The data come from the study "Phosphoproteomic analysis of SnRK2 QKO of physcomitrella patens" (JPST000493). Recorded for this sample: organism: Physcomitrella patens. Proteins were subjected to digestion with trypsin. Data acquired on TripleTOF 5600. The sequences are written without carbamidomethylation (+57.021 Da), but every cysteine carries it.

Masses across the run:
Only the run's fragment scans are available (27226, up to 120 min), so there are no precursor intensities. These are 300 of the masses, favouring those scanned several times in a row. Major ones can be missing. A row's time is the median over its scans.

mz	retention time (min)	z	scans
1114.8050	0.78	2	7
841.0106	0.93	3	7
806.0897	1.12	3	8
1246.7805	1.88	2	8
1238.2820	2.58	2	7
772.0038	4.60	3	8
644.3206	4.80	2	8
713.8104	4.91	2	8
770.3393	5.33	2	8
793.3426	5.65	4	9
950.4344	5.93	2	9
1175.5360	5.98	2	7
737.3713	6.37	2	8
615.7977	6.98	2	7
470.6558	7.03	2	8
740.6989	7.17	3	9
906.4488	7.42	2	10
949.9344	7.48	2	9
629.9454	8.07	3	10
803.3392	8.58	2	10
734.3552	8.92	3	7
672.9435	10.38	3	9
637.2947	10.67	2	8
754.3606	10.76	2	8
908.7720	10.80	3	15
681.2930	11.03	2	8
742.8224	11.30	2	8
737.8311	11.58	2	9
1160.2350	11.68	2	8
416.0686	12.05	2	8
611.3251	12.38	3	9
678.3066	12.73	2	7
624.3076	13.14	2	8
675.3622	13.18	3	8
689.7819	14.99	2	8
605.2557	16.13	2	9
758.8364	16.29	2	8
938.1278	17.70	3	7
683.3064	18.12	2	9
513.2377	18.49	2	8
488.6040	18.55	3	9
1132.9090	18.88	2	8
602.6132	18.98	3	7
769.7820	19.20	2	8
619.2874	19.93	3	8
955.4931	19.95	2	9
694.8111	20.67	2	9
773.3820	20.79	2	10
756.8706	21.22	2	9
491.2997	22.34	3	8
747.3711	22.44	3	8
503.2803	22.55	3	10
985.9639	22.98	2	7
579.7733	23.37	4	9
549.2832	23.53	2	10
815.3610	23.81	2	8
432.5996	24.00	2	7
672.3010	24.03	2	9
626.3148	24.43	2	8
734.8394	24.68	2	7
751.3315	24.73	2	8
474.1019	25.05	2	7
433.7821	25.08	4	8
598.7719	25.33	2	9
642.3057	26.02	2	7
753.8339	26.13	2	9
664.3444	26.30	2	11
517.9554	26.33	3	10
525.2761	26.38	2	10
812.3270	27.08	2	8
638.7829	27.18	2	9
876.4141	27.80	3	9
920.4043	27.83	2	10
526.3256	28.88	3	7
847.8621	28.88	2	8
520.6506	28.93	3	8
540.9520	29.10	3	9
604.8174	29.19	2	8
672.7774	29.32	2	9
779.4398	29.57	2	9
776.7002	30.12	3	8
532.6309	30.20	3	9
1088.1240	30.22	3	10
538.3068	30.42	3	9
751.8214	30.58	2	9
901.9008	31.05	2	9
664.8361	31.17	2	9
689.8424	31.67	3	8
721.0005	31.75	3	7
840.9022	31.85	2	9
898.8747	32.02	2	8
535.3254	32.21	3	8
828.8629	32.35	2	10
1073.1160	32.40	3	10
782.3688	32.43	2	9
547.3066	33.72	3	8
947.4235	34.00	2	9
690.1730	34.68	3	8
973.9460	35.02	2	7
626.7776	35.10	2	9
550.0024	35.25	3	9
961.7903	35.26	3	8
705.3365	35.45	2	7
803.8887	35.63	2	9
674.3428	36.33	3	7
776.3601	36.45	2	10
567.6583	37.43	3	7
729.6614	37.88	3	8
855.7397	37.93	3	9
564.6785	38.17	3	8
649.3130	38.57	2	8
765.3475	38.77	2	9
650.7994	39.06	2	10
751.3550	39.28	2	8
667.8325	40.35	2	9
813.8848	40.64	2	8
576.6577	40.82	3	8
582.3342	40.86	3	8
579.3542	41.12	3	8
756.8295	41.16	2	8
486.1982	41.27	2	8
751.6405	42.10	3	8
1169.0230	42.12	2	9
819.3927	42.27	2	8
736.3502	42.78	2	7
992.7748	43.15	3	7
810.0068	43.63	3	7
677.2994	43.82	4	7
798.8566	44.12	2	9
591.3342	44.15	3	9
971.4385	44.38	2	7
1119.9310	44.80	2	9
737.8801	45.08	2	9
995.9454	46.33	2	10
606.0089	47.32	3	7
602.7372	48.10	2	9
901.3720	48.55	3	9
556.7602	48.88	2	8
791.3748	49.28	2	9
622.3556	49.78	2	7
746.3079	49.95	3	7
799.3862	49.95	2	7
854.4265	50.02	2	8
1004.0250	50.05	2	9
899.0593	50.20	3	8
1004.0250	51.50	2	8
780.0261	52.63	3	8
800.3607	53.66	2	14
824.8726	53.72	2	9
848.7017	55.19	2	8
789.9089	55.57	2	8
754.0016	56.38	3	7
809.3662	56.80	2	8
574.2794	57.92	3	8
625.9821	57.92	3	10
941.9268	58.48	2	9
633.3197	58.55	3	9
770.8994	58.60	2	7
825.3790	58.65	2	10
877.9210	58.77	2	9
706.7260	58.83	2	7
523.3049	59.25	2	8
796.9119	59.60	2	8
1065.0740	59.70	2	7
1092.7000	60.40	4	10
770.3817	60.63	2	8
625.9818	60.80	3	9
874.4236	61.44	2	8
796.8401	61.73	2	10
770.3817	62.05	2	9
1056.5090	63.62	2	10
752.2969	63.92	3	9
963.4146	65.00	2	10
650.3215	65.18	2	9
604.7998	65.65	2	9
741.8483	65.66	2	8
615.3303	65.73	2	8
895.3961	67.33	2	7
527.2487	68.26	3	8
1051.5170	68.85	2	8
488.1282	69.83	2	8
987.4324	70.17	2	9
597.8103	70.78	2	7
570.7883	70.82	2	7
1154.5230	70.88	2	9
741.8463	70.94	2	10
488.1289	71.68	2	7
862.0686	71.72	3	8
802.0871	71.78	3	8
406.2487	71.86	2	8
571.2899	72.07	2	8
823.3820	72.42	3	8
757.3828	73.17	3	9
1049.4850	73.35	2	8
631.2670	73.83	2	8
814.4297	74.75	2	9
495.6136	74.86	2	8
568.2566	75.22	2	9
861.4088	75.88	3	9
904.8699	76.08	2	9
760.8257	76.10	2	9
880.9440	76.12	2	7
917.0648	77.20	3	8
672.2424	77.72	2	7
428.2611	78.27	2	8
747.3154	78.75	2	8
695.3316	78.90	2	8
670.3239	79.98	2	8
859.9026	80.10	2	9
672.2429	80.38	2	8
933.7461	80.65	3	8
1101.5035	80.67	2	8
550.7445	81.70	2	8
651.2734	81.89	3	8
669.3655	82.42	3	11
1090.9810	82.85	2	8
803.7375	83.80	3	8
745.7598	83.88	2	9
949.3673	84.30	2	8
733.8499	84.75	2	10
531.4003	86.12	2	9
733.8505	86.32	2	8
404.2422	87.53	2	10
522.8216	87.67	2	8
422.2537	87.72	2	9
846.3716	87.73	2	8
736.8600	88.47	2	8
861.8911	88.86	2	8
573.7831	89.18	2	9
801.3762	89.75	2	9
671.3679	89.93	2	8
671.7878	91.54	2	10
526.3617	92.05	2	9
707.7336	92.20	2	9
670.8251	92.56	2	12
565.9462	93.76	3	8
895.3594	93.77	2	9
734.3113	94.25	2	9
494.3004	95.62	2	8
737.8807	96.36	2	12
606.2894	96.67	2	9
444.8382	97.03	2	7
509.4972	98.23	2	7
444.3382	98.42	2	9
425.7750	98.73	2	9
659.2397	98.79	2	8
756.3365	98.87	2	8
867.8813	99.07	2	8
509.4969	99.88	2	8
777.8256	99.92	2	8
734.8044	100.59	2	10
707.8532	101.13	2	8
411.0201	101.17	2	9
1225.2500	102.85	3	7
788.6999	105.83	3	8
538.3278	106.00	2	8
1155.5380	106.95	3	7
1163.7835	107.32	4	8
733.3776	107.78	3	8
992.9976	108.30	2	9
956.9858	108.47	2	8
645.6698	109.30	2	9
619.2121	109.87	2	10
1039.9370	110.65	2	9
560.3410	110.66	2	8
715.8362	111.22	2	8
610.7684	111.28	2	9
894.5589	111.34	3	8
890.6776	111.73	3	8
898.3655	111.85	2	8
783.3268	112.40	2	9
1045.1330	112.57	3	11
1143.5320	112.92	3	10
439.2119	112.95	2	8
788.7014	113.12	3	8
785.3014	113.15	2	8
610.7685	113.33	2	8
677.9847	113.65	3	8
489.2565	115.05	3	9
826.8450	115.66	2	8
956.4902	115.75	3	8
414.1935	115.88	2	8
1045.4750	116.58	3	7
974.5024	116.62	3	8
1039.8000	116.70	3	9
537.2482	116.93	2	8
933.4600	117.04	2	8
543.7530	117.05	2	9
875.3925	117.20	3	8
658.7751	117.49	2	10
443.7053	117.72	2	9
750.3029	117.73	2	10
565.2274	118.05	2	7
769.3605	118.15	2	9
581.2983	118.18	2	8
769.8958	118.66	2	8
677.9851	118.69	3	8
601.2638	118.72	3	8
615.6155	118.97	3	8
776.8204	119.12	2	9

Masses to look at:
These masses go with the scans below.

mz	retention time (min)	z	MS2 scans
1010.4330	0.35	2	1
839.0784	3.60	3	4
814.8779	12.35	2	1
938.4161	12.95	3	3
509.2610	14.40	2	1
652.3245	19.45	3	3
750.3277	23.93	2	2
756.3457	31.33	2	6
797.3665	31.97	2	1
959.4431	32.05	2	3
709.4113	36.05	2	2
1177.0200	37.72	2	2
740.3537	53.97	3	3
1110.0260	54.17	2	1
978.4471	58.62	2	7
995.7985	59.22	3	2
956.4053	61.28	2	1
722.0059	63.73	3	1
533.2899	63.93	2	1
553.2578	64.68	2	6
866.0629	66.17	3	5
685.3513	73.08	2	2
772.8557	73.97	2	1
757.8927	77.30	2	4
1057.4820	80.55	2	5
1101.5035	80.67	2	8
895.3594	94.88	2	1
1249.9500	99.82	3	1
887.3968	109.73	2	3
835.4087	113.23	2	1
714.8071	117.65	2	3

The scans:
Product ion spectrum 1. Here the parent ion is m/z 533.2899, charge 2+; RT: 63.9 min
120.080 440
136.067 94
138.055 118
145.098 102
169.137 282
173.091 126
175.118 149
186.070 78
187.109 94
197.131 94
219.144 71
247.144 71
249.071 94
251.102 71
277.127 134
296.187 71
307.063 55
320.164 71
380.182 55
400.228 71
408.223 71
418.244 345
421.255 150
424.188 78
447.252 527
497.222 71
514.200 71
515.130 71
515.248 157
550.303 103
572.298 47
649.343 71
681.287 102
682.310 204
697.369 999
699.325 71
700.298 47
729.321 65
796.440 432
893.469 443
Interpretation: TAPVFEFVR
Match confidence: 0.99
Peak annotations:
* 120.080 = imm(F)
* 145.098 = a2
* 173.091 = b2
* 175.118 = y1
* 197.131 = int. PV
* 247.144 = int. VF
* 421.255 = y3
* 424.188 = int. FEF
* 447.252 = y7^2+
* 550.303 = y4
* 697.369 = y5
* 796.440 = y6

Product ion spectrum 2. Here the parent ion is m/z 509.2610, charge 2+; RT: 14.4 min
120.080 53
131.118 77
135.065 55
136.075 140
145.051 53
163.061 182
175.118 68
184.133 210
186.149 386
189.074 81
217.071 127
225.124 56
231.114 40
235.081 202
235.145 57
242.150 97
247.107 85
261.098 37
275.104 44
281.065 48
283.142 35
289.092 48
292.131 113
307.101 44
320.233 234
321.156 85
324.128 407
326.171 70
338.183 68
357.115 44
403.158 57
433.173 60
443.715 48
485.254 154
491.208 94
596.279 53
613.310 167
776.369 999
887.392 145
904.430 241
Interpretation: IQYQFYR
Match confidence: 0.99
Peak annotations:
* 120.080 = imm(F)
* 136.075 = imm(Y)
* 175.118 = y1
* 225.124 = b2-17
* 242.150 = b2
* 292.131 = int. QY
* 321.156 = y2-17
* 338.183 = y2
* 485.254 = y3
* 596.279 = y4-17
* 613.310 = y4
* 776.369 = y5
* 904.430 = y6

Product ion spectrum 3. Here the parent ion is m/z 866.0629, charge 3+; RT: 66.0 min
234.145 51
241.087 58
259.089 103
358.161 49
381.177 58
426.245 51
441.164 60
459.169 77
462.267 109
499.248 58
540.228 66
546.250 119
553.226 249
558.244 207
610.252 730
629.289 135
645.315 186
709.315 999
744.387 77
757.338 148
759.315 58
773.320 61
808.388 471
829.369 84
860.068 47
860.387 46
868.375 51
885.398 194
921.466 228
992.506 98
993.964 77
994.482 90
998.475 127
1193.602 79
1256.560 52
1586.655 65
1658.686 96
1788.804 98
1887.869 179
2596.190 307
Interpretation: EAEEVAQQIEEM(+15.99)GGSALVVGGDM(+15.99)SK
Match confidence: 0.99
Peak annotations:
* 234.145 = y2
* 358.161 = int. EEV
* 381.177 = y3
* 441.164 = b4-18
* 459.169 = b4
* 540.228 = b5-18
* 546.250 = y6-64
* 553.226 = y5
* 558.244 = b5
* 610.252 = y6
* 629.289 = b6
* 709.315 = y7
* 744.387 = y8-64
* 757.338 = b7
* 808.388 = y8
* 860.068 = p-18^3+
* 860.387 = p-17^3+
* 868.375 = b8-17
* 885.398 = b8
* 921.466 = y9
* 992.506 = y10
* 998.475 = b9
* 1193.602 = y13
* 1256.560 = b11
* 1586.655 = b15-18
* 1658.686 = b16-17
* 1788.804 = b17
* 1887.869 = b18
* 2596.190 = p

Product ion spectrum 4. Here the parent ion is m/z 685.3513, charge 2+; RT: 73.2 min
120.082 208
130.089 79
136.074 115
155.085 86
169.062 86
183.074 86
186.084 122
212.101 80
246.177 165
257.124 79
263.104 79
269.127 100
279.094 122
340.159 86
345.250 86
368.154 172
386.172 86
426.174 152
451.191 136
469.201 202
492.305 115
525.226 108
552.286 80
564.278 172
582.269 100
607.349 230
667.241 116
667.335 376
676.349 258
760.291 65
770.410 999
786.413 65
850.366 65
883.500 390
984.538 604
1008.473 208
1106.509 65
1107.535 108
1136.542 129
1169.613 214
Interpretation: EAGQTIYDFVVK
Match confidence: 0.99
Peak annotations:
* 120.082 = imm(F)
* 130.089 = y1-17
* 136.074 = imm(Y)
* 183.074 = b2-18
* 246.177 = y2
* 257.124 = int. AGQ
* 263.104 = int. DF
* 345.250 = y3
* 368.154 = b4-18
* 386.172 = b4
* 469.201 = b5-18
* 607.349 = y5
* 676.349 = p-18^2+
* 770.410 = y6
* 883.500 = y7
* 984.538 = y8
* 1106.509 = b10-18
* 1169.613 = y10

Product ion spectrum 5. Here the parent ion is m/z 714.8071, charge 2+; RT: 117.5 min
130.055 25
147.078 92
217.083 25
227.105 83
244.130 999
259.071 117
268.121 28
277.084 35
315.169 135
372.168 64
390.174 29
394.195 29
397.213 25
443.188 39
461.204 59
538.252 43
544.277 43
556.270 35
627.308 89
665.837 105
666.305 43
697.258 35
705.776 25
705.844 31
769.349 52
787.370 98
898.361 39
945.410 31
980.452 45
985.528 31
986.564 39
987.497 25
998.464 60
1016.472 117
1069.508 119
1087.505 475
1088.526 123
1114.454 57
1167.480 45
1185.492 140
Interpretation: EM(+15.99)LASGS(+79.97)IGTAAPQ
Match confidence: 0.55
Other candidates: EM(+15.99)LAS(+79.97)GSIGTAAPQ (prob. 0.45)
Peak annotations (top candidate):
* 147.078 = y1
* 227.105 = y2-17
* 244.130 = y2
* 259.071 = b2-18
* 277.084 = b2
* 315.169 = y3
* 372.168 = b3-18
* 390.174 = b3
* 397.213 = b4-64
* 443.188 = b4-18
* 461.204 = b4
* 544.277 = y6
* 787.370 = b8-98
* 1016.472 = b11-98
* 1087.505 = b12-98
* 1114.454 = b11
* 1167.480 = b12-18
* 1185.492 = b12

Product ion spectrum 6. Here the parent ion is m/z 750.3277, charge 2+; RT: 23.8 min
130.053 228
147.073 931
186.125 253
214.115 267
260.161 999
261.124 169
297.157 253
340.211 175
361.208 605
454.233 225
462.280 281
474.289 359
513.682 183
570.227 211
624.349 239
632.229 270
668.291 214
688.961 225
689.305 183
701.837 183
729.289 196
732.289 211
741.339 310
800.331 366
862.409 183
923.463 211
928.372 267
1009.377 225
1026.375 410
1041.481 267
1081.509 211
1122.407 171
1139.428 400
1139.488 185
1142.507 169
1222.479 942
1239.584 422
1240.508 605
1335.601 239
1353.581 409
Interpretation: NVSM(+15.99)DS(+79.97)PAQITLQ
Match confidence: 0.95
Peak annotations:
* 186.125 = a2
* 214.115 = b2
* 260.161 = y2
* 297.157 = int. PAQ
* 361.208 = y3
* 474.289 = y4
* 632.229 = b6-98
* 729.289 = b7-98
* 800.331 = b8-98
* 928.372 = b9-98
* 1026.375 = b9
* 1041.481 = b10-98
* 1122.407 = b10-17
* 1139.428 = b10
* 1142.507 = b11-98
* 1222.479 = b11-18
* 1240.508 = b11
* 1353.581 = b12

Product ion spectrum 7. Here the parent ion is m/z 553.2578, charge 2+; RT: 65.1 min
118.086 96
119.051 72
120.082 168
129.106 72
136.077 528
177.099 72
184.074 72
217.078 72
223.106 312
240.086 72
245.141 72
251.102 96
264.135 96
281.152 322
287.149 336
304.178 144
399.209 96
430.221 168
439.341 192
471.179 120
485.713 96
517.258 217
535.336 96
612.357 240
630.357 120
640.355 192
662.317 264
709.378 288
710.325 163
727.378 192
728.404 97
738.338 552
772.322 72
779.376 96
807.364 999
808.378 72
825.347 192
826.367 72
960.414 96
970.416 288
Interpretation: FRS(+79.97)GPLSYV
Match confidence: 0.99
Peak annotations:
* 118.086 = y1
* 120.082 = imm(F)
* 136.077 = imm(Y)
* 251.102 = int. SY
* 281.152 = y2
* 287.149 = b2-17
* 304.178 = b2
* 430.221 = b4-98
* 471.179 = b3
* 485.713 = b8-18^2+
* 640.355 = b6-98
* 738.338 = b6
* 807.364 = b7-18
* 970.416 = b8-18

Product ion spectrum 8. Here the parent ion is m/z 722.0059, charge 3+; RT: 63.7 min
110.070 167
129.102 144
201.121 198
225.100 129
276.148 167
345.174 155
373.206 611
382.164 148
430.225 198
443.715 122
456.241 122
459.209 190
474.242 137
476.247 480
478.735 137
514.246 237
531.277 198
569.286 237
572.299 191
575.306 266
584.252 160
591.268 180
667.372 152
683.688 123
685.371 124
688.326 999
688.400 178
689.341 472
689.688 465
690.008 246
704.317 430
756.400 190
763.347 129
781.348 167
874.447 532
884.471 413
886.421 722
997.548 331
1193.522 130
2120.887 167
Interpretation: SFSHLLAGAINS(+79.97)PTPDSVDR
Match confidence: 0.90
Peak annotations:
* 110.070 = imm(H)
* 443.715 = y8^2+
* 476.247 = y4
* 591.268 = y5
* 685.371 = b6
* 688.326 = y6
* 689.341 = p-98^3+
* 756.400 = b7
* 884.471 = b9
* 886.421 = y8
* 997.548 = b10

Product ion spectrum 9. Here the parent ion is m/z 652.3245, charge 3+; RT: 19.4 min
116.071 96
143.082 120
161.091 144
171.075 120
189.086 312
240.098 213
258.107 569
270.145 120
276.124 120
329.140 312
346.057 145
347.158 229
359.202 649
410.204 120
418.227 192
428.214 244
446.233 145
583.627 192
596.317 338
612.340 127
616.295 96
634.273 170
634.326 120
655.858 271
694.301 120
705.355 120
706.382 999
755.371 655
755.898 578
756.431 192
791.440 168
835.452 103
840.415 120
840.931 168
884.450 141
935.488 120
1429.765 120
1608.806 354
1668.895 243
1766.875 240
Interpretation: TSSAVTSVTASLRPAS(+79.97)PSR
Match confidence: 0.95
Peak annotations:
* 161.091 = a2
* 171.075 = b2-18
* 189.086 = b2
* 258.107 = b3-18
* 276.124 = b3
* 329.140 = b4-18
* 347.158 = b4
* 359.202 = y3
* 418.227 = a5
* 428.214 = b5-18
* 446.233 = b5
* 596.317 = y6-98
* 612.340 = y12-98^2+
* 616.295 = b7-18
* 655.858 = y13-98^2+
* 694.301 = y6
* 706.382 = b15-18^2+
* 755.371 = y14^2+
* 791.440 = y16-98^2+
* 840.415 = y16^2+
* 1429.765 = b15
* 1608.806 = y15
* 1668.895 = y17-98
* 1766.875 = y17

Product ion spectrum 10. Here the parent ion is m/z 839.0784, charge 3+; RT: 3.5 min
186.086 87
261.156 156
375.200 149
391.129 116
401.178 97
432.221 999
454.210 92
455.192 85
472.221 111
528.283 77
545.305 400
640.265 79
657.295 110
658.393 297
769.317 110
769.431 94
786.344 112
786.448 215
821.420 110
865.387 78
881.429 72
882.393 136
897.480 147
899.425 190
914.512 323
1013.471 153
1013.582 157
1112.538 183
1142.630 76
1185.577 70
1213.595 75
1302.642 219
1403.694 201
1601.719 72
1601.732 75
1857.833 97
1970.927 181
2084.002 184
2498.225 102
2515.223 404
Interpretation: GQNTAGQEINVTCEVQQLLGNNK
Match confidence: 0.99
Peak annotations:
* 186.086 = b2
* 261.156 = y2
* 375.200 = y3
* 391.129 = int. TCE
* 401.178 = b4
* 432.221 = y4
* 454.210 = b5-18
* 455.192 = b5-17
* 472.221 = b5
* 528.283 = y5-17
* 545.305 = y5
* 640.265 = b7-17
* 657.295 = b7
* 658.393 = y6
* 769.317 = b8-17
* 769.431 = y7-17
* 786.344 = b8
* 786.448 = y7
* 882.393 = b9-17
* 897.480 = y8-17
* 899.425 = b9
* 914.512 = y8
* 1013.471 = b10
* 1013.582 = y9
* 1112.538 = b11
* 1142.630 = y10
* 1213.595 = b12
* 1302.642 = y11
* 1403.694 = y12
* 1601.719 = b15
* 1857.833 = b17
* 1970.927 = b18
* 2084.002 = b19
* 2515.223 = p

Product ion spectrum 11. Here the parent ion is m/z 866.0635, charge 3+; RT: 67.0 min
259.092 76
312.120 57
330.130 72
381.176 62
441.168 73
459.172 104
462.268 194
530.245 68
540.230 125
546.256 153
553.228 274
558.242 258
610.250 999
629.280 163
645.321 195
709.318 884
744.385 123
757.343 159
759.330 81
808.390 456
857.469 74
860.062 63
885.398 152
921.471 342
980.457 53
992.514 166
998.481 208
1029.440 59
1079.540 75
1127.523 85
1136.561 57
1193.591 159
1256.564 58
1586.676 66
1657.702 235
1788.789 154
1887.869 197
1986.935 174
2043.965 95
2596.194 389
Same precursor as scan 3. Shared peaks include scan 3's y3, y5, y6, y7, y8, y9, y10 and y13.
Interpretation: EAEEVAQQIEEM(+15.99)GGSALVVGGDM(+15.99)SK
Match confidence: 0.99
Peak annotations:
* 259.092 = int. EE
* 312.120 = b3-18
* 330.130 = b3
* 381.176 = y3
* 441.168 = b4-18
* 459.172 = b4
* 530.245 = a5
* 540.230 = b5-18
* 546.256 = y6-64
* 553.228 = y5
* 558.242 = b5
* 610.250 = y6
* 629.280 = b6
* 645.321 = y7-64
* 709.318 = y7
* 744.385 = y8-64
* 757.343 = b7
* 808.390 = y8
* 857.469 = y9-64
* 860.062 = p-18^3+
* 885.398 = b8
* 921.471 = y9
* 992.514 = y10
* 998.481 = b9
* 1079.540 = y11
* 1127.523 = b10
* 1136.561 = y12
* 1193.591 = y13
* 1256.564 = b11
* 1586.676 = b15-18
* 1657.702 = b16-18
* 1788.789 = b17
* 1887.869 = b18
* 1986.935 = b19
* 2043.965 = b20
* 2596.194 = p

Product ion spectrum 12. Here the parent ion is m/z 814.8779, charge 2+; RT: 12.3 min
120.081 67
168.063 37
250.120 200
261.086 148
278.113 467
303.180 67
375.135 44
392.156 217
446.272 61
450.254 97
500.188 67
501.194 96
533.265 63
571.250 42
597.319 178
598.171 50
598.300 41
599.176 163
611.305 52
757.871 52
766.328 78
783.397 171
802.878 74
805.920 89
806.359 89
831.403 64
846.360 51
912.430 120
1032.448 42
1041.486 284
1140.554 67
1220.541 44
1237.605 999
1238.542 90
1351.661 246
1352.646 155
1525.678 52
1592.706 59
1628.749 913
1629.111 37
Interpretation: NYNPVEEWFFQR
Match confidence: 0.99
Peak annotations:
* 120.081 = imm(F)
* 250.120 = a2
* 261.086 = b2-17
* 278.113 = b2
* 303.180 = y2
* 375.135 = b3-17
* 392.156 = b3
* 450.254 = y3
* 571.250 = b5-17
* 597.319 = y4
* 757.871 = y11^2+
* 783.397 = y5
* 806.359 = p-17^2+
* 846.360 = b7
* 912.430 = y6
* 1032.448 = b8
* 1041.486 = y7
* 1140.554 = y8
* 1237.605 = y9
* 1351.661 = y10
* 1628.749 = p

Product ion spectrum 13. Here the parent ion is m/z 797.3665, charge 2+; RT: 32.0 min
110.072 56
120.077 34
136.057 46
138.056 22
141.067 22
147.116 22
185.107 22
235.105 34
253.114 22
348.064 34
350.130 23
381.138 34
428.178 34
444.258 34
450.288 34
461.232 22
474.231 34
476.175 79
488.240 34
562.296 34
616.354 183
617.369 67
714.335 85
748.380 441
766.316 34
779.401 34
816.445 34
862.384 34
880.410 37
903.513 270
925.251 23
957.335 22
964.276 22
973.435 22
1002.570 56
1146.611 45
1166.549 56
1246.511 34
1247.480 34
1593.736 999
Interpretation: FSDGSVSSLPS(+79.97)FRK
Match confidence: 0.90
Peak annotations:
* 235.105 = b2
* 350.130 = b3
* 450.288 = y3
* 476.175 = b5-18
* 616.354 = y5-98
* 714.335 = y5
* 748.380 = p-98^2+
* 862.384 = b9-18
* 880.410 = b9
* 903.513 = y8-98
* 1002.570 = y9-98
* 1146.611 = y11-98
* 1593.736 = p

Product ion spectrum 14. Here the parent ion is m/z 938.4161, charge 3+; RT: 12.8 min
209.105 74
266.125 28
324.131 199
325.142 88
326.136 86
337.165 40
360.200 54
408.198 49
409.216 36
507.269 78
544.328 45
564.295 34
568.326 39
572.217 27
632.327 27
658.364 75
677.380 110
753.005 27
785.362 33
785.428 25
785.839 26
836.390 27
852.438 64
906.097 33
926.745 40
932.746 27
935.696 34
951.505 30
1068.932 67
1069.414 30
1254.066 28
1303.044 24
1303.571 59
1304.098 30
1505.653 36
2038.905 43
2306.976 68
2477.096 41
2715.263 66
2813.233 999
Interpretation: AHGAAVGLPTEEDM(+15.99)GNS(+79.97)EVGHNALGAGR
Match confidence: 0.75
Other candidates: AHGAAVGLPT(+79.97)EEDM(+15.99)GNSEVGHNALGAGR (prob. 0.15)
Peak annotations (top candidate):
* 209.105 = b2
* 266.125 = b3
* 337.165 = b4
* 360.200 = y4
* 408.198 = b5
* 507.269 = b6
* 544.328 = y6
* 564.295 = b7
* 658.364 = y7
* 677.380 = b8
* 852.438 = y9
* 932.746 = p-17^3+
* 951.505 = y10
* 1068.932 = y20^2+
* 1254.066 = y26-98^2+
* 2038.905 = y20-98
* 2306.976 = y22
* 2477.096 = y24
* 2813.233 = p

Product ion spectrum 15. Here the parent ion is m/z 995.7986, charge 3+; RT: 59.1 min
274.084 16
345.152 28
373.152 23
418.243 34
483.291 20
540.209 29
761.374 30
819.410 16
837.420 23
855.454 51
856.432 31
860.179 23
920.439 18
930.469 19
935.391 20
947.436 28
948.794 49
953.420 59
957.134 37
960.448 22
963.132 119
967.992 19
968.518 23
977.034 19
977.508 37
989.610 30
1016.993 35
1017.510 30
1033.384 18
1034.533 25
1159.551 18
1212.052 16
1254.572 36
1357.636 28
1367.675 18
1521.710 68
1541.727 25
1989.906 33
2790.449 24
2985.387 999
Interpretation: KGSPLPS(+79.97)SYTLDSQHIQIPTSQPTS(+79.97)R
Match confidence: 0.10
Other candidates: KGSPLPSS(+79.97)YTLDSQHIQIPTSQPTS(+79.97)R (prob. 0.05); KGSPLPSSYTLDS(+79.97)QHIQIPTSQPTS(+79.97)R (prob. 0.05); KGS(+79.97)PLPSSYTLDSQHIQIPTSQPTS(+79.97)R (prob. 0.05)
Peak annotations (top candidate):
* 483.291 = b5
* 540.209 = y4
* 935.391 = y8-18
* 953.420 = y8
* 960.448 = b17^2+
* 963.132 = p-98^3+
* 967.992 = b18-98^2+
* 968.518 = y9-98
* 1016.993 = b18^2+
* 1159.551 = b21^2+
* 2985.387 = p

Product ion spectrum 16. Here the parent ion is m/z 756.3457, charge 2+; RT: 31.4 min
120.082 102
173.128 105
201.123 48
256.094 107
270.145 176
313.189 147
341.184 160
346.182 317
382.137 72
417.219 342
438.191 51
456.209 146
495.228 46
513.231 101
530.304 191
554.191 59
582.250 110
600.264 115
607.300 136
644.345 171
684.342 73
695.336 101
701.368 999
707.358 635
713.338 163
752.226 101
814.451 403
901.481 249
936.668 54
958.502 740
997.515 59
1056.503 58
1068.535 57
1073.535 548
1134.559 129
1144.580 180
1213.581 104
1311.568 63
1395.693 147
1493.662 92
Interpretation: SLS(+79.97)ADGSLGNLAGNR
Match confidence: 0.99
Peak annotations:
* 173.128 = a2
* 201.123 = b2
* 270.145 = b3-98
* 341.184 = b4-98
* 346.182 = y3
* 417.219 = y4
* 456.209 = b5-98
* 513.231 = b6-98
* 530.304 = y5
* 554.191 = b5
* 600.264 = b7-98
* 607.300 = y13-98^2+
* 644.345 = y6
* 684.342 = y7-17
* 701.368 = y7
* 707.358 = p-98^2+
* 713.338 = b8-98
* 814.451 = y8
* 901.481 = y9
* 958.502 = y10
* 1056.503 = y11-17
* 1068.535 = b12-98
* 1073.535 = y11
* 1144.580 = y12
* 1213.581 = y13-98
* 1311.568 = y13

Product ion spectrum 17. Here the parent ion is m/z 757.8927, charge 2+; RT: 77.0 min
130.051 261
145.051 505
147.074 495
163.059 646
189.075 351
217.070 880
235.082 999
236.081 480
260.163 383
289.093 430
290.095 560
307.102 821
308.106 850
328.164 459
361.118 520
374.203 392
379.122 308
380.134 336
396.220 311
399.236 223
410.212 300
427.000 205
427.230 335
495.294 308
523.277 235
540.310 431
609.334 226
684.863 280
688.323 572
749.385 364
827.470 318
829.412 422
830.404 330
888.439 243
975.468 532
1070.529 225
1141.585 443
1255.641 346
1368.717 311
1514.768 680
Interpretation: VGGNVISSLGDAANLQ
Match confidence: 0.99
Peak annotations:
* 130.051 = y1-17
* 147.074 = y1
* 260.163 = y2
* 328.164 = b4
* 374.203 = y3
* 399.236 = a5
* 427.230 = b5
* 540.310 = b6
* 609.334 = b7-18
* 688.323 = y7
* 749.385 = p-17^2+
* 827.470 = b9
* 888.439 = y9
* 975.468 = y10
* 1070.529 = b12
* 1141.585 = b13
* 1255.641 = b14
* 1368.717 = b15

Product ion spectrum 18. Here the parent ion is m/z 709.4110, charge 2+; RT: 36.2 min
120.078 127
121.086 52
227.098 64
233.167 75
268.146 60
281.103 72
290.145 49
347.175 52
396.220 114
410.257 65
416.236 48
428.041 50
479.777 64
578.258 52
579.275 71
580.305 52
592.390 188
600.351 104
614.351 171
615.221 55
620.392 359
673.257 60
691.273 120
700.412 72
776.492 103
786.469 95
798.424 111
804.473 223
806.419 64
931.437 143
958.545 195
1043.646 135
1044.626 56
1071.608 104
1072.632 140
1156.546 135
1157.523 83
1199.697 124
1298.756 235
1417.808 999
Interpretation: GRPVPIPSPGIQVT
Match confidence: 0.90
Peak annotations:
* 410.257 = b4
* 479.777 = b10^2+
* 580.305 = int. PSPGIQ
* 592.390 = a6
* 600.351 = b12^2+
* 614.351 = y6
* 620.392 = b6
* 700.412 = p-18^2+
* 786.469 = b8-18
* 798.424 = y8
* 804.473 = b8
* 958.545 = b10
* 1199.697 = b12
* 1298.756 = b13
* 1417.808 = p

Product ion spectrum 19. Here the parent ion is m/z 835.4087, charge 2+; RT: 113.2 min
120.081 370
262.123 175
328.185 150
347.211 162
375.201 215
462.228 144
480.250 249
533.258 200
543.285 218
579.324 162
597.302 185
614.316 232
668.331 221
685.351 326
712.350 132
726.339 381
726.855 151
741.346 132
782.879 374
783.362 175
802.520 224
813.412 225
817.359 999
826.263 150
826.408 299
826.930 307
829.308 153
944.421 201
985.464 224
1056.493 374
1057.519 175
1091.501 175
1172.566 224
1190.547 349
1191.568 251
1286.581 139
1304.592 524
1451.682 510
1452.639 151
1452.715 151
Interpretation: LVDTNAAGDSFVGGFLS
Match confidence: 0.99
Peak annotations:
* 120.081 = imm(F)
* 328.185 = b3
* 375.201 = int. GGFL
* 462.228 = y5-18
* 480.250 = y5
* 543.285 = b5
* 579.324 = y6
* 614.316 = b6
* 668.331 = b7-17
* 685.351 = b7
* 813.412 = y8
* 826.408 = p-18^2+
* 944.421 = b10
* 985.464 = y10
* 1056.493 = y11
* 1091.501 = b11
* 1172.566 = b12-18
* 1190.547 = b12
* 1286.581 = b14-18
* 1304.592 = b14
* 1451.682 = b15

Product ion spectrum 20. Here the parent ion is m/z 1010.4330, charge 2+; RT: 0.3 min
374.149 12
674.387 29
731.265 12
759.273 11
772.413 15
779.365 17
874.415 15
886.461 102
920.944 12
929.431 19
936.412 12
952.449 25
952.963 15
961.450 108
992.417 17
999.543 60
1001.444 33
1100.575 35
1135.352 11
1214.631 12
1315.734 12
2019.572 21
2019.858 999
Interpretation: SSS(+79.97)DTM(+15.99)TNTLPDLKEER
Match confidence: 0.40
Other candidates: SSSDT(+79.97)M(+15.99)TNTLPDLKEER (prob. 0.15); SSSDTM(+15.99)T(+79.97)NTLPDLKEER (prob. 0.15); S(+79.97)SSDTM(+15.99)TNTLPDLKEER (prob. 0.10)
Peak annotations (top candidate):
* 674.387 = y5
* 874.415 = y15-98^2+
* 886.461 = y7
* 961.450 = p-98^2+
* 999.543 = y8
* 1100.575 = y9
* 1214.631 = y10
* 2019.858 = p

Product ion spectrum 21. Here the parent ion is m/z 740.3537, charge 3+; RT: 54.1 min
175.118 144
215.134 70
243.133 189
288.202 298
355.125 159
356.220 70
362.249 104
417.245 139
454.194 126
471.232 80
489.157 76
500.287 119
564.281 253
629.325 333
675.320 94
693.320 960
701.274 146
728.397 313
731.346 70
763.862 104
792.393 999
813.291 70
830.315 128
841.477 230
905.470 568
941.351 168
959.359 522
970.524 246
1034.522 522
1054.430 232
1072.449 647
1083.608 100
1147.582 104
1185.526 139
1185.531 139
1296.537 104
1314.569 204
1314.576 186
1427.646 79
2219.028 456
Interpretation: QDQVDDEELLELVEM(+15.99)EIR
Match confidence: 0.99
Peak annotations:
* 175.118 = y1
* 243.133 = int. EL
* 288.202 = y2
* 355.125 = b3-17
* 356.220 = int. ELL
* 417.245 = y3
* 454.194 = b4-17
* 564.281 = y4
* 629.325 = y5-64
* 675.320 = y5-18
* 693.320 = y5
* 701.274 = b6
* 728.397 = y6-64
* 792.393 = y6
* 813.291 = b7-17
* 830.315 = b7
* 841.477 = y7-64
* 905.470 = y7
* 941.351 = b8-18
* 959.359 = b8
* 970.524 = y8-64
* 1034.522 = y8
* 1054.430 = b9-18
* 1072.449 = b9
* 1083.608 = y9-64
* 1147.582 = y9
* 1185.526 = b10
* 1296.537 = b11-18
* 1314.569 = b11
* 1427.646 = b12
* 2219.028 = p

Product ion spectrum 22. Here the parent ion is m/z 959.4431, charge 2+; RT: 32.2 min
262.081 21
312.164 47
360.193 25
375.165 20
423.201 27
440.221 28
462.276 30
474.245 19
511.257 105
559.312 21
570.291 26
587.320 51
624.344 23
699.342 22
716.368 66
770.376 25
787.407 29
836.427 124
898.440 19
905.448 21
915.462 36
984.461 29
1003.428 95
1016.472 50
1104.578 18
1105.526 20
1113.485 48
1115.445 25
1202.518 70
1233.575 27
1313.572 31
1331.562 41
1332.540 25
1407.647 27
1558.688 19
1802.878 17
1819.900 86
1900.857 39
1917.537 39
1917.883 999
Interpretation: M(+15.99)VVLQEAQS(+79.97)YLNEAAR
Match confidence: 0.40
Other candidates: M(+15.99)VVLQAEQS(+79.97)YLNEAAR (prob. 0.35)
Peak annotations (top candidate):
* 570.291 = b5-17
* 587.320 = b5
* 699.342 = b6-17
* 716.368 = b6
* 770.376 = b7-17
* 787.407 = b7
* 836.427 = y7
* 898.440 = b8-17
* 905.448 = y8-98
* 915.462 = b8
* 1003.428 = y8
* 1113.485 = y9-18
* 1202.518 = y10
* 1233.575 = y11-98
* 1313.572 = y11-18
* 1331.562 = y11
* 1917.883 = p

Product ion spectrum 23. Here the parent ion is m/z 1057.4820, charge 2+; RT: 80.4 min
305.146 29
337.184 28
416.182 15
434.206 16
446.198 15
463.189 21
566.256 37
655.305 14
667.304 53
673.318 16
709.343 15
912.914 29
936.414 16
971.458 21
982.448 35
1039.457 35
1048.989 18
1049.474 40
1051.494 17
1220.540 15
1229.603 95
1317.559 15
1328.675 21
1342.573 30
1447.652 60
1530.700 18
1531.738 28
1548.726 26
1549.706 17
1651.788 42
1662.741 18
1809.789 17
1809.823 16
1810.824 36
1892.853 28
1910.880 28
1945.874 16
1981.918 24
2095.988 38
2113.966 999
Interpretation: ELGVPIVMHDY(+79.97)LTGGFTAN
Match confidence: 0.75
Peak annotations:
* 305.146 = y3
* 434.206 = y4-18
* 566.256 = y6
* 667.304 = y7
* 936.414 = y17^2+
* 982.448 = b18-18^2+
* 1048.989 = p-17^2+
* 1447.652 = b12
* 1530.700 = b13-18
* 1548.726 = b13
* 1662.741 = b15
* 1809.823 = b16
* 1892.853 = b17-18
* 1910.880 = b17
* 1981.918 = b18
* 2113.966 = p

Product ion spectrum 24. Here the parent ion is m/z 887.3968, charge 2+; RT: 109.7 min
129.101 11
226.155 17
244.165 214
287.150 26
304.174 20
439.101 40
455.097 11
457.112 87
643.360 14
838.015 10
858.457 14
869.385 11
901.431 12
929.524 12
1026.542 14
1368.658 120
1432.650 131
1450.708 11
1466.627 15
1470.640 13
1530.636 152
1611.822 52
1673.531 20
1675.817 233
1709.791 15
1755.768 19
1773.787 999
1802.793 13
Interpretation: FRPLESQVS(+79.97)M(+15.99)GSDPK
Match confidence: 0.55
Other candidates: FRPLESQVSM(+15.99)GS(+79.97)DPK (prob. 0.35)
Peak annotations (top candidate):
* 129.101 = y1-18
* 226.155 = y2-18
* 244.165 = y2
* 287.150 = b2-17
* 304.174 = b2
* 643.360 = b5
* 858.457 = b7
* 1026.542 = b9-98
* 1432.650 = b13-98
* 1470.640 = y13
* 1530.636 = b13
* 1773.787 = p

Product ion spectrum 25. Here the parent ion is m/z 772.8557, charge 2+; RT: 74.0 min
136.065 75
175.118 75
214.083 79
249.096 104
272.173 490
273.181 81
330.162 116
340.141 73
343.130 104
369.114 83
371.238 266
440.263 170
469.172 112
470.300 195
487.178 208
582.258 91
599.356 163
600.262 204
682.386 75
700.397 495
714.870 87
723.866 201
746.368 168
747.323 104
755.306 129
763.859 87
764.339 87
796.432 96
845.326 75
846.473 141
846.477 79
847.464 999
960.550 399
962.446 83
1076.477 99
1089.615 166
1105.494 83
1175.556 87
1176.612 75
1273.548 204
Interpretation: SGS(+79.97)GSEIFTEVVPR
Match confidence: 0.60
Other candidates: S(+79.97)GSGSEIFTEVVPR (prob. 0.30); SGSGS(+79.97)EIFTEVVPR (prob. 0.05)
Peak annotations (top candidate):
* 175.118 = y1
* 214.083 = b3-98
* 272.173 = y2
* 330.162 = int. SEI
* 371.238 = y3
* 470.300 = y4
* 487.178 = b6-98
* 599.356 = y5
* 600.262 = b7-98
* 682.386 = y6-18
* 700.397 = y6
* 723.866 = p-98^2+
* 747.323 = b8-98
* 763.859 = p-18^2+
* 764.339 = p-17^2+
* 847.464 = y7
* 960.550 = y8
* 1076.477 = b11-98
* 1089.615 = y9
* 1175.556 = b12-98
* 1176.612 = y10
* 1273.548 = b12

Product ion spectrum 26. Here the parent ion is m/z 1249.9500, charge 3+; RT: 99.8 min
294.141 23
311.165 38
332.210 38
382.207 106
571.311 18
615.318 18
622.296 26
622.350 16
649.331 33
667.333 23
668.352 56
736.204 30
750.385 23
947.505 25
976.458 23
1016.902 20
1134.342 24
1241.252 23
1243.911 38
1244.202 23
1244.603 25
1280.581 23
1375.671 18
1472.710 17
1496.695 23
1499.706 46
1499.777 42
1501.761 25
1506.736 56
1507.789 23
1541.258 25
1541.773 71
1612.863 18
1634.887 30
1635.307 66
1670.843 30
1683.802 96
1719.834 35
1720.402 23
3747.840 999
Interpretation: NPVAPSTPPDTLNTGPKS(+79.97)PPSLPPDLQLVDSATESK
Match confidence: 0.65
Other candidates: NPVAPSTPPDT(+79.97)LNTGPKSPPSLPPDLQLVDSATESK (prob. 0.10); NPVAPSTPPDTLNT(+79.97)GPKSPPSLPPDLQLVDSATESK (prob. 0.10); NPVAPSTPPDTLNTGPKSPPS(+79.97)LPPDLQLVDSATESK (prob. 0.05)
Peak annotations (top candidate):
* 294.141 = b3-17
* 311.165 = b3
* 382.207 = b4
* 622.296 = y6
* 649.331 = b7-18
* 667.333 = b7
* 750.385 = y14^2+
* 947.505 = y18^2+
* 976.458 = b10
* 1499.777 = y14
* 1541.258 = y29^2+
* 1541.773 = b16-18
* 1612.863 = y15
* 1635.307 = y31^2+
* 1670.843 = b17-17
* 1683.802 = y32^2+
* 3747.840 = p

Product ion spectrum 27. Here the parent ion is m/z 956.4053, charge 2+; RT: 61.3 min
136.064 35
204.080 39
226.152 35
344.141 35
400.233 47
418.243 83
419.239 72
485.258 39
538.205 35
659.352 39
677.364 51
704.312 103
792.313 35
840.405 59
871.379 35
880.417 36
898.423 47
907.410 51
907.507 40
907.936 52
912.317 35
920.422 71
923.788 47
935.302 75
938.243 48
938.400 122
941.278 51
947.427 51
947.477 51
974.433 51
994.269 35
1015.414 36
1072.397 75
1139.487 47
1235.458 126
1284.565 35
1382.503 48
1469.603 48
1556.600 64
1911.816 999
Interpretation: ELLSSFYGSGS(+79.97)PESESR
Match confidence: 0.65
Other candidates: ELLSSFYGS(+79.97)GSPESESR (prob. 0.15)
Peak annotations (top candidate):
* 659.352 = b6-18
* 677.364 = b6
* 704.312 = y6
* 840.405 = b7
* 907.410 = p-98^2+
* 974.433 = y10-98
* 1072.397 = y10
* 1235.458 = y11
* 1284.565 = y12-98
* 1382.503 = y12
* 1556.600 = y14

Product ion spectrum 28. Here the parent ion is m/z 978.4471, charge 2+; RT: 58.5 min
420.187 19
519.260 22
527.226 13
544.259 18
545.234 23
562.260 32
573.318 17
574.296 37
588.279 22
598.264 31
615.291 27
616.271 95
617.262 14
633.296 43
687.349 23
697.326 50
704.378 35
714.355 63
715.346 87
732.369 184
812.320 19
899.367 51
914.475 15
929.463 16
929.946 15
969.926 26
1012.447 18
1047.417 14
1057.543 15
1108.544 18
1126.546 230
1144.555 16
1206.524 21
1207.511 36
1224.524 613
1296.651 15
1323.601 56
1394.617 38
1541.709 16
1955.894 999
Interpretation: GGVSNFAVPDLSGT(+79.97)NGQGAK
Match confidence: 0.90
Peak annotations:
* 420.187 = int. SNFA
* 544.259 = b6-18
* 545.234 = b6-17
* 562.260 = b6
* 574.296 = y6
* 615.291 = b7-18
* 616.271 = b7-17
* 633.296 = b7
* 714.355 = b8-18
* 715.346 = b8-17
* 732.369 = b8
* 812.320 = y8
* 899.367 = y9
* 914.475 = y10-98
* 929.463 = p-98^2+
* 969.926 = p-17^2+
* 1012.447 = y10
* 1057.543 = b11
* 1126.546 = b12-18
* 1144.555 = b12
* 1206.524 = y12-18
* 1207.511 = y12-17
* 1224.524 = y12
* 1296.651 = y14-98
* 1323.601 = y13
* 1394.617 = y14
* 1541.709 = y15
* 1955.894 = p

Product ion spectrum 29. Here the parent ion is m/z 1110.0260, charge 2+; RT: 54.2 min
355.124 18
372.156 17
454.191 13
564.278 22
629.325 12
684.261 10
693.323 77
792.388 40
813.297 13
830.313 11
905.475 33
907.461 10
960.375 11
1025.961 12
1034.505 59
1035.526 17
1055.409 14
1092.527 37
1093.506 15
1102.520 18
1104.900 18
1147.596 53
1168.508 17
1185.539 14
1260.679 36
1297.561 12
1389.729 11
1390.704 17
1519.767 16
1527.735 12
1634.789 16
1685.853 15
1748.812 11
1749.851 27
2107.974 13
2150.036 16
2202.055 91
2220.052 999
The same neutral mass as scan 21, at another charge and at about the same time. The peaks in common include that scan's b7, b10, y4, y5, y6, y7, y8 and y9.
Interpretation: QDQVDDEELLELVEM(+15.99)EIR
Match confidence: 0.99
Peak annotations:
* 355.124 = b3-17
* 372.156 = b3
* 454.191 = b4-17
* 564.278 = y4
* 629.325 = y5-64
* 693.323 = y5
* 792.388 = y6
* 813.297 = b7-17
* 830.313 = b7
* 905.475 = y7
* 1034.505 = y8
* 1055.409 = b9-17
* 1147.596 = y9
* 1168.508 = b10-17
* 1185.539 = b10
* 1260.679 = y10
* 1297.561 = b11-17
* 1389.729 = y11
* 1748.812 = y14

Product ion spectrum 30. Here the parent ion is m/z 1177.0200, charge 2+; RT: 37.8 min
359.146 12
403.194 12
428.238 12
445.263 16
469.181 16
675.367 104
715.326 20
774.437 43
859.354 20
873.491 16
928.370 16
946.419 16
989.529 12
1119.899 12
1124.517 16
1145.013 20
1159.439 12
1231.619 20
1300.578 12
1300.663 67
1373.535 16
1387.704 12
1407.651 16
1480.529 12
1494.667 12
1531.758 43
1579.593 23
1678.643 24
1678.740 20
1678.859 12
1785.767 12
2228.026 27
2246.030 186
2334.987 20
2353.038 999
Interpretation: VFSSM(+31.99)FGSSCNEDVVTEQVAK
Match confidence: 0.35
Peak annotations:
* 403.194 = b4-18
* 675.367 = y6
* 774.437 = y7
* 873.491 = y8
* 1231.619 = y11
* 1480.529 = b13
* 1579.593 = b14
* 1678.643 = b15

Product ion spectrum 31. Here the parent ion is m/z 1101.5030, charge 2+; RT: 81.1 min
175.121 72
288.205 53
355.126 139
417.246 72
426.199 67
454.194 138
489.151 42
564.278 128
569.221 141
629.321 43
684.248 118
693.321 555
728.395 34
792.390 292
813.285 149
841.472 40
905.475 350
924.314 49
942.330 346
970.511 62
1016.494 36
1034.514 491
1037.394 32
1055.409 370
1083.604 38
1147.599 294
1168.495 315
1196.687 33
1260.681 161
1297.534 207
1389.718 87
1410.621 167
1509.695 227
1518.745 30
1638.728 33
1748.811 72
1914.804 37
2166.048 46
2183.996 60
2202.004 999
Against scan 29, this peptide measures about 17.05 Da lighter. Shared peaks include scan 29's y5, y6, y7, y8, y9, y10, y11 and y14. Moved by the same mass: that scan's b7 to 813.285, b10 to 1168.495.
Interpretation: (-17.03)-QDQVDDEELLELVEM(+15.99)EIR
Match confidence: 0.90
Peak annotations:
* 175.121 = y1
* 288.205 = y2
* 355.126 = b3
* 417.246 = y3
* 426.199 = a4
* 454.194 = b4
* 564.278 = y4
* 569.221 = b5
* 629.321 = y5-64
* 684.248 = b6
* 693.321 = y5
* 728.395 = y6-64
* 792.390 = y6
* 813.285 = b7
* 841.472 = y7-64
* 905.475 = y7
* 924.314 = b8-18
* 942.330 = b8
* 970.511 = y8-64
* 1016.494 = y8-18
* 1034.514 = y8
* 1037.394 = b9-18
* 1055.409 = b9
* 1083.604 = y9-64
* 1147.599 = y9
* 1168.495 = b10
* 1196.687 = y10-64
* 1260.681 = y10
* 1297.534 = b11
* 1389.718 = y11
* 1410.621 = b12
* 1509.695 = b13
* 1518.745 = y12
* 1638.728 = b14
* 1748.811 = y14
* 1914.804 = b16
* 2202.004 = p

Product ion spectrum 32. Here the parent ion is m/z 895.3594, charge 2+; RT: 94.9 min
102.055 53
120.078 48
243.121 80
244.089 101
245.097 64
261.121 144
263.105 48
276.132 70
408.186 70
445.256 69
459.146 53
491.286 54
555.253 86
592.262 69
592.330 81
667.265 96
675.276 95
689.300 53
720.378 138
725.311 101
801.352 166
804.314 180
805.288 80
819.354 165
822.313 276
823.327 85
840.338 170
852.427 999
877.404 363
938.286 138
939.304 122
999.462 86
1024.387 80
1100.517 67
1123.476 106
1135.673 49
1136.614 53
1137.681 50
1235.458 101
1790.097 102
Interpretation: TSS(+79.97)YGNTM(+15.99)PSLFFQN
Match confidence: 0.35
Other candidates: TSSY(+79.97)GNTM(+15.99)PSLFFQN (prob. 0.30); TS(+79.97)SYGNTM(+15.99)PSLFFQN (prob. 0.25)
Peak annotations (top candidate):
* 120.078 = imm(F)
* 244.089 = y2-17
* 261.121 = y2
* 408.186 = y3
* 555.253 = y4
* 852.427 = y7
* 938.286 = b8
* 999.462 = y8
* 1024.387 = b10-98
* 1100.517 = y9
* 1235.458 = b11

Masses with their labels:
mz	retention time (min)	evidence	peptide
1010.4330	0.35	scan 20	SSS(+79.97)DTM(+15.99)TNTLPDLKEER (site uncertain)
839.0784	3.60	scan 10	GQNTAGQEINVTCEVQQLLGNNK
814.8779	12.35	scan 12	NYNPVEEWFFQR
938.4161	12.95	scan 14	AHGAAVGLPTEEDM(+15.99)GNS(+79.97)EVGHNALGAGR (site uncertain)
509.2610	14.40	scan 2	IQYQFYR
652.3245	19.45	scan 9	TSSAVTSVTASLRPAS(+79.97)PSR
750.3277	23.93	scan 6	NVSM(+15.99)DS(+79.97)PAQITLQ
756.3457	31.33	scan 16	SLS(+79.97)ADGSLGNLAGNR
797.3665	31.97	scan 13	FSDGSVSSLPS(+79.97)FRK
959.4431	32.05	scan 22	M(+15.99)VVLQEAQS(+79.97)YLNEAAR (only a guess)
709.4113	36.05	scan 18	GRPVPIPSPGIQVT
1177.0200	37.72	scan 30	VFSSM(+31.99)FGSSCNEDVVTEQVAK (only a guess)
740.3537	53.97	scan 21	QDQVDDEELLELVEM(+15.99)EIR
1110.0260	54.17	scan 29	QDQVDDEELLELVEM(+15.99)EIR
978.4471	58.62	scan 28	GGVSNFAVPDLSGT(+79.97)NGQGAK
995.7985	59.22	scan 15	KGSPLPS(+79.97)SYTLDSQHIQIPTSQPTS(+79.97)R (only a guess)
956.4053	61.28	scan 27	ELLSSFYGSGS(+79.97)PESESR (site uncertain)
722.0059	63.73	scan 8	SFSHLLAGAINS(+79.97)PTPDSVDR
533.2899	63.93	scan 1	TAPVFEFVR
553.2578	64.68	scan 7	FRS(+79.97)GPLSYV
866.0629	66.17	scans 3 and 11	EAEEVAQQIEEM(+15.99)GGSALVVGGDM(+15.99)SK
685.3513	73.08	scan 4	EAGQTIYDFVVK
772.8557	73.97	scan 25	SGS(+79.97)GSEIFTEVVPR (site uncertain)
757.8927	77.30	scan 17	VGGNVISSLGDAANLQ
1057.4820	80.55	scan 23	ELGVPIVMHDY(+79.97)LTGGFTAN (uncertain)
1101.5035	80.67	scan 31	(-17.03)-QDQVDDEELLELVEM(+15.99)EIR
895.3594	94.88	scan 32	TSS(+79.97)YGNTM(+15.99)PSLFFQN (site uncertain)
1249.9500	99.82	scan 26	NPVAPSTPPDTLNTGPKS(+79.97)PPSLPPDLQLVDSATESK (site uncertain)
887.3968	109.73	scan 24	FRPLESQVS(+79.97)M(+15.99)GSDPK (site uncertain)
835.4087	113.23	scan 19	LVDTNAAGDSFVGGFLS
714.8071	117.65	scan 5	EM(+15.99)LASGS(+79.97)IGTAAPQ (site uncertain)